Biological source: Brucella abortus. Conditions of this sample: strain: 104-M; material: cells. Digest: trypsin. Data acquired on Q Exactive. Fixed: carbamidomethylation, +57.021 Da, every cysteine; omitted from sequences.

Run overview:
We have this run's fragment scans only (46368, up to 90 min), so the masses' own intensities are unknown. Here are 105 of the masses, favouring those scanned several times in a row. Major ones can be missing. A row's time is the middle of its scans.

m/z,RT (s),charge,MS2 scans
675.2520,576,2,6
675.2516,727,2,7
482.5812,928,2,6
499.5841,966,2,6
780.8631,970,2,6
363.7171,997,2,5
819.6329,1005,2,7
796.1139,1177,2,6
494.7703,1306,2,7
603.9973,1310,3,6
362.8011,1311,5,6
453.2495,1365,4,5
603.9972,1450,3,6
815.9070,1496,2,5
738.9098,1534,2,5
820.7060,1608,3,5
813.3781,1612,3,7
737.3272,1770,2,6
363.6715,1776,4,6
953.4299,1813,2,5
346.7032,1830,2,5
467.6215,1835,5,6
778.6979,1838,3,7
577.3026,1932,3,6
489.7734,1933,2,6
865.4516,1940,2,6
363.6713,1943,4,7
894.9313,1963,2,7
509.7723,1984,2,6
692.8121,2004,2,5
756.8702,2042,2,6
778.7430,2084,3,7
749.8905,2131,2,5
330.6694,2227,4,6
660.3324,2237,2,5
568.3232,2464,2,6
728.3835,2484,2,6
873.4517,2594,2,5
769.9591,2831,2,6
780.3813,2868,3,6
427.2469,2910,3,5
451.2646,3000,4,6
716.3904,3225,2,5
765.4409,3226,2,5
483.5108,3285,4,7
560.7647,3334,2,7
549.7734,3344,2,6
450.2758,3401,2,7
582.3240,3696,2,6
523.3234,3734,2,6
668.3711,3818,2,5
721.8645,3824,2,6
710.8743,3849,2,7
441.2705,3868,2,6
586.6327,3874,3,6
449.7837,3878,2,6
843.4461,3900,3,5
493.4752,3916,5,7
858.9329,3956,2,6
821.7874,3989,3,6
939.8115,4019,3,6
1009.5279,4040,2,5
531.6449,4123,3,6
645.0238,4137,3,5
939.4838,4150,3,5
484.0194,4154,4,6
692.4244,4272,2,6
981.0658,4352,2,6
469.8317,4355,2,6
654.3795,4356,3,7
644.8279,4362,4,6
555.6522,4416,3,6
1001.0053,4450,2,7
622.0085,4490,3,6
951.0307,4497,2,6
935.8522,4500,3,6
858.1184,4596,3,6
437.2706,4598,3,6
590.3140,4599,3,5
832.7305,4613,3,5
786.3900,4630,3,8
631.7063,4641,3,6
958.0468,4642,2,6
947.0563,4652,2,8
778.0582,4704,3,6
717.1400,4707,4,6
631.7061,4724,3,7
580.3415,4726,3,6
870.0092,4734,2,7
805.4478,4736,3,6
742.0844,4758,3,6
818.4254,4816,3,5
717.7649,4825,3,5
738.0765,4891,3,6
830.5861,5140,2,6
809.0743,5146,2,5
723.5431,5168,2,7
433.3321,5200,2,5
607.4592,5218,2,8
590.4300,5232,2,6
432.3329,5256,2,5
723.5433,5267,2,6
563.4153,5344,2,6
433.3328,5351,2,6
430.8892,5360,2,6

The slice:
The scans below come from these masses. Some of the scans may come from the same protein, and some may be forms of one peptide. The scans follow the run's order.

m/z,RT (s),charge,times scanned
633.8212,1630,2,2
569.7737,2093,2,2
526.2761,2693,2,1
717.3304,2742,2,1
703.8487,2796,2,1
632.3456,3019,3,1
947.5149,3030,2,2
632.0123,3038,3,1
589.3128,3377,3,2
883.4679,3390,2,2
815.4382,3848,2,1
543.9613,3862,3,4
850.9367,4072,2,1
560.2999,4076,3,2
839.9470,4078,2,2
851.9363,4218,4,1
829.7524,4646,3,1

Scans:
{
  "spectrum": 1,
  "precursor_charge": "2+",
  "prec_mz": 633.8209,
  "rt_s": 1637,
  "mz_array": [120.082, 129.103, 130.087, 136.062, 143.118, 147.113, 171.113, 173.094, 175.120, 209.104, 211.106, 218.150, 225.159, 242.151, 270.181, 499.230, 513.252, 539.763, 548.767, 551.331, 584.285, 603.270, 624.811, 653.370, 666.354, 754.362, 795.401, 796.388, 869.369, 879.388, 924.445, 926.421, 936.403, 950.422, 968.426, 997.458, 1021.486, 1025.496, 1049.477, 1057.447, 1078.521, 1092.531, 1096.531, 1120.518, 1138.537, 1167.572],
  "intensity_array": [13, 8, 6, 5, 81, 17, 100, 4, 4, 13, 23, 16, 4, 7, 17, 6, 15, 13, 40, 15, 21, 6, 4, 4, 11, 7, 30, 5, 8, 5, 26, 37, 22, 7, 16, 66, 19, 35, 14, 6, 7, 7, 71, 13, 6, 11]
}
Proposed peptide: GIATEEDTFRK
Confidence: 99%
Labelled peaks: [(171.113, "b2"), (143.118, "a2"), (1096.531, "y9"), (548.767, "y9++"), (1025.496, "y8"), (795.401, "y6"), (924.445, "y7"), (147.113, "y1"), (551.331, "y4"), (513.252, "y8++"), (1120.518, "b10"), (120.082, "imm F"), (539.763, "y9-H2O++"), (666.354, "y5"), (129.103, "y1-H2O"), (242.151, "b3"), (1092.531, "a10"), (1078.521, "y9-H2O"), (130.087, "y1-NH3"), (173.094, "int AT"), (624.811, "precursor-H2O++")]

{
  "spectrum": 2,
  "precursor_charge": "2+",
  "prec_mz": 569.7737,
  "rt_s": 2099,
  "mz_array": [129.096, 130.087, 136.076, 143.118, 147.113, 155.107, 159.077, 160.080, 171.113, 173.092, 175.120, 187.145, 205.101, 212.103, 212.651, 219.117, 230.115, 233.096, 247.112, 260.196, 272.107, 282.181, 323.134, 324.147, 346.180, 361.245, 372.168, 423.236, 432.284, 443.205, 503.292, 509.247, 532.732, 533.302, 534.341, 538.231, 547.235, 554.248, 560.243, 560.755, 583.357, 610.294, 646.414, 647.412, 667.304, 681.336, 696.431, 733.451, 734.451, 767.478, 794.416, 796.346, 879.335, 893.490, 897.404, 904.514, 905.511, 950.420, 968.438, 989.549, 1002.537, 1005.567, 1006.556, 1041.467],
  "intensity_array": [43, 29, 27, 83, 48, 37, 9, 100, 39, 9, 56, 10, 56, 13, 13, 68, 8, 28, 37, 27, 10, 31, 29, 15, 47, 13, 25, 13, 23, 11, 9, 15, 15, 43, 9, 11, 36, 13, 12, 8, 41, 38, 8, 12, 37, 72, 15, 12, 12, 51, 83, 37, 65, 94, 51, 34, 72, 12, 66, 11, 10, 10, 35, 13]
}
Against scan 1, this peptide measures about 128.09 Da lighter. Shared peaks include scan 1's b2. Shifted by that mass: that scan's y4 to 423.236 (y3 here), y6 to 667.304 (y5 here), y7 to 796.346 (y6 here), y8 to 897.404 (y7 here), y9 to 968.438 (y8 here).
Proposed peptide: GIATEEDTFR
Confidence: 99%
Labelled peaks: [(143.118, "a2"), (968.438, "y8"), (175.120, "y1"), (897.404, "y7"), (171.113, "b2"), (796.346, "y6"), (667.304, "y5"), (423.236, "y3"), (950.420, "y8-H2O")]

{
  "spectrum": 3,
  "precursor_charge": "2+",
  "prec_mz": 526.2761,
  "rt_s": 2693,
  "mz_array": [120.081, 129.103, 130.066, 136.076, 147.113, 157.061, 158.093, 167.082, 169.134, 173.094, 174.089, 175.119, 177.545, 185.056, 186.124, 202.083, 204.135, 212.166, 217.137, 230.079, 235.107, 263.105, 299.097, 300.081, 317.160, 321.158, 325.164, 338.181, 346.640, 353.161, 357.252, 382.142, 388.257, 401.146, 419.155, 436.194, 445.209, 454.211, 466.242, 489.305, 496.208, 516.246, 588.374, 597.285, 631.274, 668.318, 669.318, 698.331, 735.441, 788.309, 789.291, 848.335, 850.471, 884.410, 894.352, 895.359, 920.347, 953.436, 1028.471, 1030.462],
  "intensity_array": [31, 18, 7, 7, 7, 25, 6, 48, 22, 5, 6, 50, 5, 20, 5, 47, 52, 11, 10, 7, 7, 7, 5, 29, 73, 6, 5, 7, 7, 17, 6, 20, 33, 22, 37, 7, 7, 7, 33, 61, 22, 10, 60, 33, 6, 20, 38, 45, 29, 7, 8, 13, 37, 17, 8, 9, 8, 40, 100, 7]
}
Proposed peptide: SNDFVTALGK
Confidence: 99%
Labelled peaks: [(489.305, "y5"), (588.374, "y6"), (204.135, "y2"), (202.083, "b2"), (850.471, "y8"), (388.257, "y4"), (120.081, "imm F"), (300.081, "b3-NH3"), (735.441, "y7"), (185.056, "b2-NH3"), (129.103, "y1-H2O"), (147.113, "y1"), (174.089, "a2"), (186.124, "y2-H2O"), (299.097, "b3-H2O")]

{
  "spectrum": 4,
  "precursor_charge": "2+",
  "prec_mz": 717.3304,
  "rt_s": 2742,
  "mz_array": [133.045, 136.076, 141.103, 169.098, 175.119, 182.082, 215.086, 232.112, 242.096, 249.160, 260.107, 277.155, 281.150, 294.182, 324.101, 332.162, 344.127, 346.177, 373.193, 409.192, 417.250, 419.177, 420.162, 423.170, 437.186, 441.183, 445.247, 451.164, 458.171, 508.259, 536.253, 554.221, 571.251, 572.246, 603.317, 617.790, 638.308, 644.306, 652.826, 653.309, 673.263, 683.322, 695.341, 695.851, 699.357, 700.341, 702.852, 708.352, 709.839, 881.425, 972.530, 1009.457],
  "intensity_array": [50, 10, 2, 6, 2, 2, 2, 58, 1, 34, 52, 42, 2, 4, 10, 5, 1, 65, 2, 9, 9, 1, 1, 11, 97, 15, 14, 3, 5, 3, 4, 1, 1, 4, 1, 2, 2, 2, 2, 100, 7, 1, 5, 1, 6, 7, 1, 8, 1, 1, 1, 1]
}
Proposed peptide: not identified

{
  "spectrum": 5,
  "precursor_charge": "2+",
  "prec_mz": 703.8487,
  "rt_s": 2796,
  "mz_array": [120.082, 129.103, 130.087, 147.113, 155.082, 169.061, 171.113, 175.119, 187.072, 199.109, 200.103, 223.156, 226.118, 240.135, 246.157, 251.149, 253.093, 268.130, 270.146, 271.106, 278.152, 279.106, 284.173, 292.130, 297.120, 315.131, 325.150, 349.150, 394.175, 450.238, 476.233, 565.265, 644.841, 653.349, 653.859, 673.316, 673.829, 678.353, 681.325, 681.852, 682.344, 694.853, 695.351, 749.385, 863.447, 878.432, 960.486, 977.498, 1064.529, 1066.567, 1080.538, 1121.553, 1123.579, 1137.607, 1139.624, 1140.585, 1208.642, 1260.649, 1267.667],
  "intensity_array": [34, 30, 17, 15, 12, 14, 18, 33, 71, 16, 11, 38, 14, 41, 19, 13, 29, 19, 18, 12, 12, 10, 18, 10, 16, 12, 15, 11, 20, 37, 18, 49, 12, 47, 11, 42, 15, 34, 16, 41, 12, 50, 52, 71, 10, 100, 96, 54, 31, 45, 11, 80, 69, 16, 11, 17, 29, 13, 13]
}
Proposed peptide: EGVGSVEAIDTAMK
Confidence: 99%
Labelled peaks: [(878.432, "y8"), (1121.553, "y11"), (187.072, "b2"), (749.385, "y7"), (977.498, "y9"), (565.265, "y5"), (450.238, "y4"), (678.353, "y6"), (1064.529, "y10"), (129.103, "y1-H2O"), (268.130, "b3-H2O"), (130.087, "y1-NH3"), (147.113, "y1"), (325.150, "b4-H2O"), (169.061, "b2-H2O"), (278.152, "y2")]

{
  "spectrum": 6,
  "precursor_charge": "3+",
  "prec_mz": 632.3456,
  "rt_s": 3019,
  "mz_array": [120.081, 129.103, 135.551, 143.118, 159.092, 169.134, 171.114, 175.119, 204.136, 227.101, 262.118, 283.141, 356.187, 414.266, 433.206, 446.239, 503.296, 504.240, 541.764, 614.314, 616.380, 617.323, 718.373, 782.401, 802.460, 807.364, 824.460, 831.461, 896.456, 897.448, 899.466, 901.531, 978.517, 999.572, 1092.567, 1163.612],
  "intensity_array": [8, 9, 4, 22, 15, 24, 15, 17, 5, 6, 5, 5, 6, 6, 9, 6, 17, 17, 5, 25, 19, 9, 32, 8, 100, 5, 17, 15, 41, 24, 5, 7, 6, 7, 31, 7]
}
Proposed peptide: KIEQDPANPVWLQTVR at M+1
Confidence: 99%
Labelled peaks: [(802.460, "y6"), (896.456, "b8"), (1092.567, "b10"), (614.314, "b5"), (616.380, "y5"), (175.119, "y1"), (503.296, "y4"), (159.092, "imm W"), (782.401, "b7"), (901.531, "y7"), (356.187, "b6++"), (283.141, "int PAN")]

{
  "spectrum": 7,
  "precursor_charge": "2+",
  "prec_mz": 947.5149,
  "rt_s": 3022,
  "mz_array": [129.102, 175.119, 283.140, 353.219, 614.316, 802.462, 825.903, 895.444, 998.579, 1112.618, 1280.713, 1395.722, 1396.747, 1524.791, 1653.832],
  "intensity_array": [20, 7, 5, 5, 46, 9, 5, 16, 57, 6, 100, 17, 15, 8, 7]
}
Proposed peptide: KIEQDPANPVWLQTVR
Confidence: 90%
Labelled peaks: [(1280.713, "y11"), (998.579, "y8"), (614.316, "b5"), (802.462, "y6"), (175.119, "y1"), (1112.618, "y9"), (283.140, "int PAN"), (353.219, "b3-H2O")]

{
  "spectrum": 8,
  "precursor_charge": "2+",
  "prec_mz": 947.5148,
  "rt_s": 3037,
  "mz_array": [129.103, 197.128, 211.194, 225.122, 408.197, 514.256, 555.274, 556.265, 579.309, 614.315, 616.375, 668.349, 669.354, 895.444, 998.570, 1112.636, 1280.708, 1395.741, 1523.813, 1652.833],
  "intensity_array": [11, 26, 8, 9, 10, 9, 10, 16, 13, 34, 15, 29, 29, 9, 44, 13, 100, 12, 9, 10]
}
The same precursor as scan 7 and at about the same time. Shared peaks include scan 7's b5, y8, y9 and y11.
Proposed peptide: KIEQDPANPVWLQTVR
Confidence: 90%
Labelled peaks: [(1280.708, "y11"), (998.570, "y8"), (614.315, "b5"), (197.128, "int PV"), (616.375, "y5"), (1112.636, "y9"), (1395.741, "y12"), (1652.833, "y14"), (1523.813, "y13")]

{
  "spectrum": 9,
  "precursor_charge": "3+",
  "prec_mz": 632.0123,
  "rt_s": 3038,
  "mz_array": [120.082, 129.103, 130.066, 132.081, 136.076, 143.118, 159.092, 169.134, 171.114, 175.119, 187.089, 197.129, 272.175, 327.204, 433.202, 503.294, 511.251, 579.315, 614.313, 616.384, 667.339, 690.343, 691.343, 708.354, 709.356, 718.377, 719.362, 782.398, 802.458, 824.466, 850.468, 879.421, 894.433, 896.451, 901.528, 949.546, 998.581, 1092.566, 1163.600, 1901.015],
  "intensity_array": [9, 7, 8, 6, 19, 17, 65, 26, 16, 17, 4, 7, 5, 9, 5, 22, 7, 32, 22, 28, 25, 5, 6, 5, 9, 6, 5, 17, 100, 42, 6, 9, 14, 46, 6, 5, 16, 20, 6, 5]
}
The same neutral mass as scan 8, at another charge and at about the same time. Recurring here: scan 8's b5, y5 and y8.
Proposed peptide: KIEQDPANPVWLQTVR
Confidence: 99%
Labelled peaks: [(802.458, "y6"), (159.092, "imm W"), (896.451, "b8"), (616.384, "y5"), (169.134, "int PV-CO"), (503.294, "y4"), (614.313, "b5"), (1092.566, "b10"), (175.119, "y1"), (782.398, "b7"), (998.581, "y8"), (879.421, "b8-NH3"), (197.129, "int PV"), (901.528, "y7")]

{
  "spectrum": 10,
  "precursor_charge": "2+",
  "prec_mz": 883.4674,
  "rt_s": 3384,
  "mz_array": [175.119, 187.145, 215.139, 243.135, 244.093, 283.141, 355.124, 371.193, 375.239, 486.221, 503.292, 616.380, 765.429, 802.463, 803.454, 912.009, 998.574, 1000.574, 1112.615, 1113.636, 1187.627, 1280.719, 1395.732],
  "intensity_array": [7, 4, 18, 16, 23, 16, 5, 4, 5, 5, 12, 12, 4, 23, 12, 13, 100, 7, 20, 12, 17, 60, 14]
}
Relative to scan 8, the neutral mass is about 128.09 Da lighter. Recurring here: scan 8's y5, y8, y9, y11 and y12. Moved by the same mass: scan 8's b5 to 486.221 (b4 here).
Proposed peptide: IEQDPANPVWLQTVR
Confidence: 99%
Labelled peaks: [(998.574, "y8"), (1280.719, "y11"), (244.093, "int QD"), (802.463, "y6"), (1112.615, "y9"), (215.139, "a2"), (283.141, "int PAN"), (243.135, "b2"), (1395.732, "y12"), (616.380, "y5"), (503.292, "y4"), (175.119, "y1"), (486.221, "b4"), (375.239, "y3"), (371.193, "b3")]

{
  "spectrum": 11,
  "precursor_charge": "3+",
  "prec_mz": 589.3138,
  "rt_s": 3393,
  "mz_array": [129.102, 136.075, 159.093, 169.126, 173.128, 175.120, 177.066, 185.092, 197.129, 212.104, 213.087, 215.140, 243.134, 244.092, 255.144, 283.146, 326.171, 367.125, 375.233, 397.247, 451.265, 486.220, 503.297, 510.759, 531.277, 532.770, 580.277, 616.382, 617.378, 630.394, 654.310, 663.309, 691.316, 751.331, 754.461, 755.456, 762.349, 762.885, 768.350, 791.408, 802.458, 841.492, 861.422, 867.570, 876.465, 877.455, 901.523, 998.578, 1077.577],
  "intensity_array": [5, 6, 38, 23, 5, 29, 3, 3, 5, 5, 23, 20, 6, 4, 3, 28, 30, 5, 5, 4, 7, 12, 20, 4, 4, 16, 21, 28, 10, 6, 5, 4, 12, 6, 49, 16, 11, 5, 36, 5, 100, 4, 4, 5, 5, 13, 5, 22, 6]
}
Same neutral mass as scan 10, at another charge and at about the same time. Recurring here: scan 10's b2, b4, y1, y3, y4, y5, y6 and y8.
Proposed peptide: IEQDPANPVWLQTVR
Confidence: 99%
Labelled peaks: [(802.458, "y6"), (159.093, "imm W"), (768.350, "b7"), (175.120, "y1"), (616.382, "y5"), (213.087, "int DP"), (998.578, "y8"), (215.140, "a2"), (503.297, "y4"), (486.220, "b4"), (451.265, "y7++"), (751.331, "b7-NH3"), (243.134, "b2"), (197.129, "int PV"), (901.523, "y7"), (212.104, "int NP"), (375.233, "y3"), (654.310, "b6"), (244.092, "int QD"), (185.092, "int DP-CO")]
Likely interfering peptide: GTLHPGDILVAGSEWGR [z=3] - y6 691.316, y7 762.349, b8 791.408, y8 861.422

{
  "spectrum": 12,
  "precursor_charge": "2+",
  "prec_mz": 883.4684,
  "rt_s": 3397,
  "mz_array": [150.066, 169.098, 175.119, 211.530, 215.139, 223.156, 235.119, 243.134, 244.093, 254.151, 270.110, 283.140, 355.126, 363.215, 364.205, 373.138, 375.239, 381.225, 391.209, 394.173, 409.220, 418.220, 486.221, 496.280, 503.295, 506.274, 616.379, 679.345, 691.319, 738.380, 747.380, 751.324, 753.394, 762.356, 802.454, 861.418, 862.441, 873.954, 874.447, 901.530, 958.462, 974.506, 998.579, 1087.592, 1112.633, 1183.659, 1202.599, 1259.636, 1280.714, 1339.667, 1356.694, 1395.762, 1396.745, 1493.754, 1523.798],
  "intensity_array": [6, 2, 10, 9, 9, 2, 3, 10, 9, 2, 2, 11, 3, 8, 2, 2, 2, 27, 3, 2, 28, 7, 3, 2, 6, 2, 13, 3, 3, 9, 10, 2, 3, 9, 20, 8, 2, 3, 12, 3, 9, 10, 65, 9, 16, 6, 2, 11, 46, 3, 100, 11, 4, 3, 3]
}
Same precursor as scan 10 and at about the same time. The peaks in common include scan 10's y1, y3, y4, y5, y6, y8, y9 and y11.
Proposed peptide: IEQDPANPVWLQTVR
Confidence: 99%
Labelled peaks: [(998.579, "y8"), (1280.714, "y11"), (802.454, "y6"), (1112.633, "y9"), (616.379, "y5"), (283.140, "int PAN"), (175.119, "y1"), (243.134, "b2"), (244.093, "int QD"), (215.139, "a2"), (1183.659, "y10"), (503.295, "y4"), (486.221, "b4"), (901.530, "y7"), (355.126, "int EQD-H2O"), (1523.798, "y13"), (753.394, "y13-H2O++"), (169.098, "int PA"), (375.239, "y3"), (751.324, "b7-NH3"), (373.138, "int EQD")]
Likely interfering peptide: GTLHPGDILVAGSEWGR [z=2] - b4 409.220, y3 418.220, b5 506.274, y6 691.319, y7 762.356, y8 861.418, y9 974.506, y10 1087.592, y12 1259.636, y13 1356.694, y14 1493.754

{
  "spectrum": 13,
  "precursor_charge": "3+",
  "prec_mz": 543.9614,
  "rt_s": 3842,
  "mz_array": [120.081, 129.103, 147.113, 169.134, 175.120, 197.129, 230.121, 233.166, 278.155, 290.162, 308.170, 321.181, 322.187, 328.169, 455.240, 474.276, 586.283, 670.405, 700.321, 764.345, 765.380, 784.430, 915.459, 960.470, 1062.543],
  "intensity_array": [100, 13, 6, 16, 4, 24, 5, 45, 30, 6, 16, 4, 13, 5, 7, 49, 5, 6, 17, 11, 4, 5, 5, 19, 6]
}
Proposed peptide: FIGIHFMNPVPVMK
Confidence: 90%
Labelled peaks: [(120.081, "imm F"), (474.276, "y4"), (233.166, "a2"), (278.155, "y2"), (197.129, "int PV"), (960.470, "b8"), (169.134, "int PV-CO"), (308.170, "int GIH"), (129.103, "y1-H2O"), (455.240, "int GIHF"), (147.113, "y1"), (670.405, "y6"), (1062.543, "y9"), (328.169, "int PVM"), (784.430, "y7")]

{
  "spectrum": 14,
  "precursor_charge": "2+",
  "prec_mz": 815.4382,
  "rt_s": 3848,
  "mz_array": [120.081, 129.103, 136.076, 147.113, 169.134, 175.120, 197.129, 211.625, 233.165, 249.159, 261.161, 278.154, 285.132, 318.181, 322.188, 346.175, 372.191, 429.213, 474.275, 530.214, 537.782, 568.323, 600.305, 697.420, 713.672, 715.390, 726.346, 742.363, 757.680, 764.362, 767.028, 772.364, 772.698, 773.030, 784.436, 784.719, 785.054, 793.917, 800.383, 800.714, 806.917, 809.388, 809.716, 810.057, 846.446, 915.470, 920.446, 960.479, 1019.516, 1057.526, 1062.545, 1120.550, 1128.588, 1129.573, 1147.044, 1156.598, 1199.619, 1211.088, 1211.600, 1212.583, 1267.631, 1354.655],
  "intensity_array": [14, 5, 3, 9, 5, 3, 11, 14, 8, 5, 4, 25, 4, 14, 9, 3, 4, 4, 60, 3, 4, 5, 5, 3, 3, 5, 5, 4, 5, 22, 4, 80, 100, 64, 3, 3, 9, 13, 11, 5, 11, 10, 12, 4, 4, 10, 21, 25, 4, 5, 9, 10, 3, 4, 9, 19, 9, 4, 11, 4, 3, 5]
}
The same neutral mass as scan 13, in a different charge state and at about the same time. Recurring here: that scan's b8, y1, y2, y4, y7 and y9.
Proposed peptide: FIGIHFMNPVPVMK
Confidence: 99%
Labelled peaks: [(474.275, "y4"), (278.154, "y2"), (960.479, "b8"), (1156.598, "b10"), (120.081, "imm F"), (318.181, "b3"), (806.917, "precursor-NH3++"), (915.470, "y8"), (1199.619, "y10"), (1062.545, "y9"), (147.113, "y1"), (233.165, "a2"), (600.305, "y10++"), (1057.526, "b9"), (129.103, "y1-H2O"), (568.323, "b5"), (715.390, "b6"), (846.446, "b7"), (261.161, "b2"), (784.436, "y7"), (530.214, "int HFMN")]
Likely interfering peptide: LYSFTVGVPTEDFR [z=2] - y1 175.120, y2 322.188, y6 764.362, y8 920.446, y9 1019.516, y11 1267.631

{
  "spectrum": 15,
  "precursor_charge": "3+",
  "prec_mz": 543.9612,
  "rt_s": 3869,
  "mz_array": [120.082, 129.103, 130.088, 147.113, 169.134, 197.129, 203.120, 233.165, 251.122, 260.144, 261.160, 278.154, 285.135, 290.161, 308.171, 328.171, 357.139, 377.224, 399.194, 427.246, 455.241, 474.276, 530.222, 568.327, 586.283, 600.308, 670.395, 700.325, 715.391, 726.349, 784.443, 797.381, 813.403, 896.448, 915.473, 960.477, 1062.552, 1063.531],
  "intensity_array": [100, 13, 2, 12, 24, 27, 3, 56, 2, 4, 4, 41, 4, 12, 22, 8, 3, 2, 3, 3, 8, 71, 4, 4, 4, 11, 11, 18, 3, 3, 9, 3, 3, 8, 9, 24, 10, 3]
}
Same neutral mass as scan 14, in a different charge state and at about the same time. Recurring here: scan 14's b8, y1, y2, y4, y7, y8, y9 and y10++.
Proposed peptide: FIGIHFMNPVPVMK
Confidence: 99%
Labelled peaks: [(120.082, "imm F"), (474.276, "y4"), (233.165, "a2"), (278.154, "y2"), (197.129, "int PV"), (960.477, "b8"), (169.134, "int PV-CO"), (308.171, "int GIH"), (129.103, "y1-H2O"), (147.113, "y1"), (600.308, "y10++"), (670.395, "y6"), (1062.552, "y9"), (915.473, "y8"), (784.443, "y7"), (328.171, "int PVM"), (455.241, "int GIHF"), (261.160, "b2"), (530.222, "int HFMN"), (568.327, "b5"), (260.144, "y2-H2O"), (285.135, "int HF"), (715.391, "b6"), (377.224, "y3"), (130.088, "y1-NH3")]

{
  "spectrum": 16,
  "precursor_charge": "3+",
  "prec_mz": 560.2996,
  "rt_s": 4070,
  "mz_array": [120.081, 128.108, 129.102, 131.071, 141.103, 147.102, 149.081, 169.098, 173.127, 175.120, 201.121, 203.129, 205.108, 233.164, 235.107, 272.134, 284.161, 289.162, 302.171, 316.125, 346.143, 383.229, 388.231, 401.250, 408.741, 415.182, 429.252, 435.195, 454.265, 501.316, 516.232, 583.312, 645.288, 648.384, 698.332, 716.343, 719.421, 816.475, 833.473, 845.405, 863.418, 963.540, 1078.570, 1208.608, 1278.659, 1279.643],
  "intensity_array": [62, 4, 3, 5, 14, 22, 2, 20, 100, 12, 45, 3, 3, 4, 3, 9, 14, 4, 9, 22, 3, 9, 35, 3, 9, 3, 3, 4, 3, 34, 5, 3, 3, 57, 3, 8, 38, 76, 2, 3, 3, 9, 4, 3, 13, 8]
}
Proposed peptide: TVTVAEDFPAFIVNR
Confidence: 99%
Labelled peaks: [(173.127, "a2"), (816.475, "y7"), (120.081, "imm F"), (648.384, "y5"), (201.121, "b2"), (719.421, "y6"), (388.231, "y3"), (501.316, "y4"), (169.098, "int PA"), (284.161, "b3-H2O"), (141.103, "int PA-CO"), (1278.659, "y11"), (175.120, "y1"), (272.134, "y2-NH3"), (383.229, "b4-H2O"), (408.741, "y7++"), (963.540, "y8"), (302.171, "b3"), (716.343, "b7"), (1078.570, "y9"), (289.162, "y2"), (454.265, "b5-H2O"), (415.182, "int VAED"), (429.252, "int PAFI"), (845.405, "b8-H2O"), (583.312, "b6-H2O"), (698.332, "b7-H2O"), (863.418, "b8")]

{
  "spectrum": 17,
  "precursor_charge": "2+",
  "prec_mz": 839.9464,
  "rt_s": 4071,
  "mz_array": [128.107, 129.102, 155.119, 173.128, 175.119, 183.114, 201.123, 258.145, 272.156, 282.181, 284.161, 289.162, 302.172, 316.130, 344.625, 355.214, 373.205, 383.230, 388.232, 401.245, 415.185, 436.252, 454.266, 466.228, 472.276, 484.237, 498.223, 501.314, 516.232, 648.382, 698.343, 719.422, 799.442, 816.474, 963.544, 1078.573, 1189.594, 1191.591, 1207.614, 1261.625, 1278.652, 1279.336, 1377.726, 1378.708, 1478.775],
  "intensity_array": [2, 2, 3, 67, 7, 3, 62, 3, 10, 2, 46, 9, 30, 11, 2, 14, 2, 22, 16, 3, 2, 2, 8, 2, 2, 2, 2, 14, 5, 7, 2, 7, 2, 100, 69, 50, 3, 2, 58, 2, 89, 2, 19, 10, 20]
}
The same neutral mass as scan 16, in a different charge state and at about the same time. Recurring here: that scan's y3, y4, y5, y6, y7, y8, y9 and y11.
Proposed peptide: TVTVAEDFPAFIVNR
Confidence: 99%
Labelled peaks: [(816.474, "y7"), (1278.652, "y11"), (963.544, "y8"), (173.128, "a2"), (201.123, "b2"), (1207.614, "y10"), (1078.573, "y9"), (284.161, "b3-H2O"), (302.172, "b3"), (383.230, "b4-H2O"), (1478.775, "y13"), (1377.726, "y12"), (388.232, "y3"), (501.314, "y4"), (289.162, "y2"), (454.266, "b5-H2O"), (648.382, "y5"), (719.422, "y6"), (175.119, "y1"), (183.114, "b2-H2O"), (1189.594, "y10-H2O"), (401.245, "b4"), (415.185, "int VAED"), (1261.625, "y11-NH3"), (698.343, "b7-H2O"), (472.276, "b5"), (799.442, "y7-NH3")]

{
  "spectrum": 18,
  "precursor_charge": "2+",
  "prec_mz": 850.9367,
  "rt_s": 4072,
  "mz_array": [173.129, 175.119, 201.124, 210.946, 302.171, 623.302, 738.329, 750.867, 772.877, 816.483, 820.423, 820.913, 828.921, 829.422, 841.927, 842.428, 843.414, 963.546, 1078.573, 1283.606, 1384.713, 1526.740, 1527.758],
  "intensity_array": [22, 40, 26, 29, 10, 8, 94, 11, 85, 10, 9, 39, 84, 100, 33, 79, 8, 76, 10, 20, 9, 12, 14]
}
Proposed peptide: TVTVAEDFPAFIVNR plus a sodium ion in place of a proton (+21.982 Da), site not determined
Confidence: 40%
Labelled peaks: [(738.329, "b7"), (842.428, "precursor-NH3++"), (963.546, "y8"), (175.119, "y1"), (841.927, "precursor-H2O++"), (201.124, "b2"), (173.129, "a2"), (1283.606, "y11-NH3"), (1526.740, "b14"), (816.483, "y7"), (1078.573, "y9"), (302.171, "b3"), (623.302, "b6")]

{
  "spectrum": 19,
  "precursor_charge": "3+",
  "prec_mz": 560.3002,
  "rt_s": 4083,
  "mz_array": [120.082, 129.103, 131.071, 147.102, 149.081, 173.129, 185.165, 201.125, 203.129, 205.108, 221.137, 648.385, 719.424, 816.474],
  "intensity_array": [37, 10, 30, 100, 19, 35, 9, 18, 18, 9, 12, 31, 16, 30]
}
Same neutral mass as scan 17, in a different charge state and at about the same time. Recurring here: that scan's b2, y5, y6 and y7.
Proposed peptide: TVTVAEDFPAFIVNR
Confidence: 90%
Labelled peaks: [(120.082, "imm F"), (173.129, "a2"), (648.385, "y5"), (816.474, "y7"), (201.125, "b2"), (719.424, "y6")]

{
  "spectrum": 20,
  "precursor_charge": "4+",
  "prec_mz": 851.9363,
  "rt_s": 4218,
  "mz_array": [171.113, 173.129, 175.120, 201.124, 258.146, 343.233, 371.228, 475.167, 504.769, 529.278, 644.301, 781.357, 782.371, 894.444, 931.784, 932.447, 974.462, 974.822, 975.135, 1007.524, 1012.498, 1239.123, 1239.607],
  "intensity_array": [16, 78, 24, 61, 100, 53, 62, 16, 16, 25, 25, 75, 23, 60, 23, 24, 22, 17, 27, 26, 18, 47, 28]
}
Proposed peptide: TVGIIGAGQMGSGIAHVCALAGYNVLLHDAAPDR
Confidence: 90%
Labelled peaks: [(258.146, "b3"), (173.129, "a2"), (781.357, "y7"), (371.228, "b4"), (201.124, "b2"), (894.444, "y8"), (343.233, "a4"), (1239.123, "y24++"), (1007.524, "y9"), (644.301, "y6"), (529.278, "y5"), (175.120, "y1"), (931.784, "y27+++"), (974.462, "y29+++"), (171.113, "int GI")]

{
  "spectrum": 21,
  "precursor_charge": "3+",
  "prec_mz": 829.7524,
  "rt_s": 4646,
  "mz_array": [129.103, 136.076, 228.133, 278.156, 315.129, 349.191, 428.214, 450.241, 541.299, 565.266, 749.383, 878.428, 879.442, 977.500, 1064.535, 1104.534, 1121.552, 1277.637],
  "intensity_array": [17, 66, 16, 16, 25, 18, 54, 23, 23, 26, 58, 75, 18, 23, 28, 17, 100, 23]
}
Against scan 5, this peptide measures about 1080.55 Da heavier. Recurring here: that scan's y2, y4, y5, y7, y8, y9, y10 and y11.
Proposed peptide: INEAIYTLYEGVGSVEAIDTAMK
Confidence: 99%
Labelled peaks: [(1121.552, "y11"), (878.428, "y8"), (136.076, "imm Y"), (749.383, "y7"), (428.214, "b4"), (1064.535, "y10"), (565.266, "y5"), (315.129, "int NEA"), (1277.637, "y13"), (977.500, "y9"), (541.299, "b5"), (450.241, "y4"), (349.191, "y3"), (1104.534, "y11-NH3"), (129.103, "y1-H2O"), (228.133, "b2"), (278.156, "y2")]

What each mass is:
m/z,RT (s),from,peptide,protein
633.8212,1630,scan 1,GIATEEDTFRK,hbd
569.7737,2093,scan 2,GIATEEDTFR,hbd
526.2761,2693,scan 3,SNDFVTALGK,hbd
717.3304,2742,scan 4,unknown,-
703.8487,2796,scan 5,EGVGSVEAIDTAMK,hbd
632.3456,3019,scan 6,KIEQDPANPVWLQTVR at M+1,Flagellar transcriptional regulator FtcR (Q57BZ4)
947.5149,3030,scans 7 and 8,KIEQDPANPVWLQTVR,Flagellar transcriptional regulator FtcR (Q57BZ4)
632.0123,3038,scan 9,KIEQDPANPVWLQTVR,Flagellar transcriptional regulator FtcR (Q57BZ4)
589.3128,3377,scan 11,IEQDPANPVWLQTVR,Flagellar transcriptional regulator FtcR (Q57BZ4)
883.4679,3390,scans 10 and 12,IEQDPANPVWLQTVR,Flagellar transcriptional regulator FtcR (Q57BZ4)
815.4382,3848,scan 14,FIGIHFMNPVPVMK,hbd
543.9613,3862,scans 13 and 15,FIGIHFMNPVPVMK,hbd
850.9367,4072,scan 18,"TVTVAEDFPAFIVNR, carrying a sodium ion in place of a proton (+21.982 Da) at an undetermined site (only a guess)","hbd, if the peptide is right"
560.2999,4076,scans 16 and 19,TVTVAEDFPAFIVNR,hbd
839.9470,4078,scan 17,TVTVAEDFPAFIVNR,hbd
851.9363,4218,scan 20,TVGIIGAGQMGSGIAHVCALAGYNVLLHDAAPDR,hbd
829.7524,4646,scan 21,INEAIYTLYEGVGSVEAIDTAMK,hbd

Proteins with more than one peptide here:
- Scans 1, 2, 3, 5, 13, 14, 15, 16, 17, 19, 20 and 21: 8 peptides of Hbd, 3-hydroxybutyryl-CoA dehydrogenase (hbd, Q57AT5). These scans cover residues 5-38, 136-149, 156-191 and 197-219 of its 291 residues. Scan 18 may belong here too.
- Scans 6, 7, 8, 9, 10, 11 and 12: 2 peptides of Flagellar transcriptional regulator FtcR (BruAb1_1512, Q57BZ4). These scans cover residues 217-232 of its 241 residues.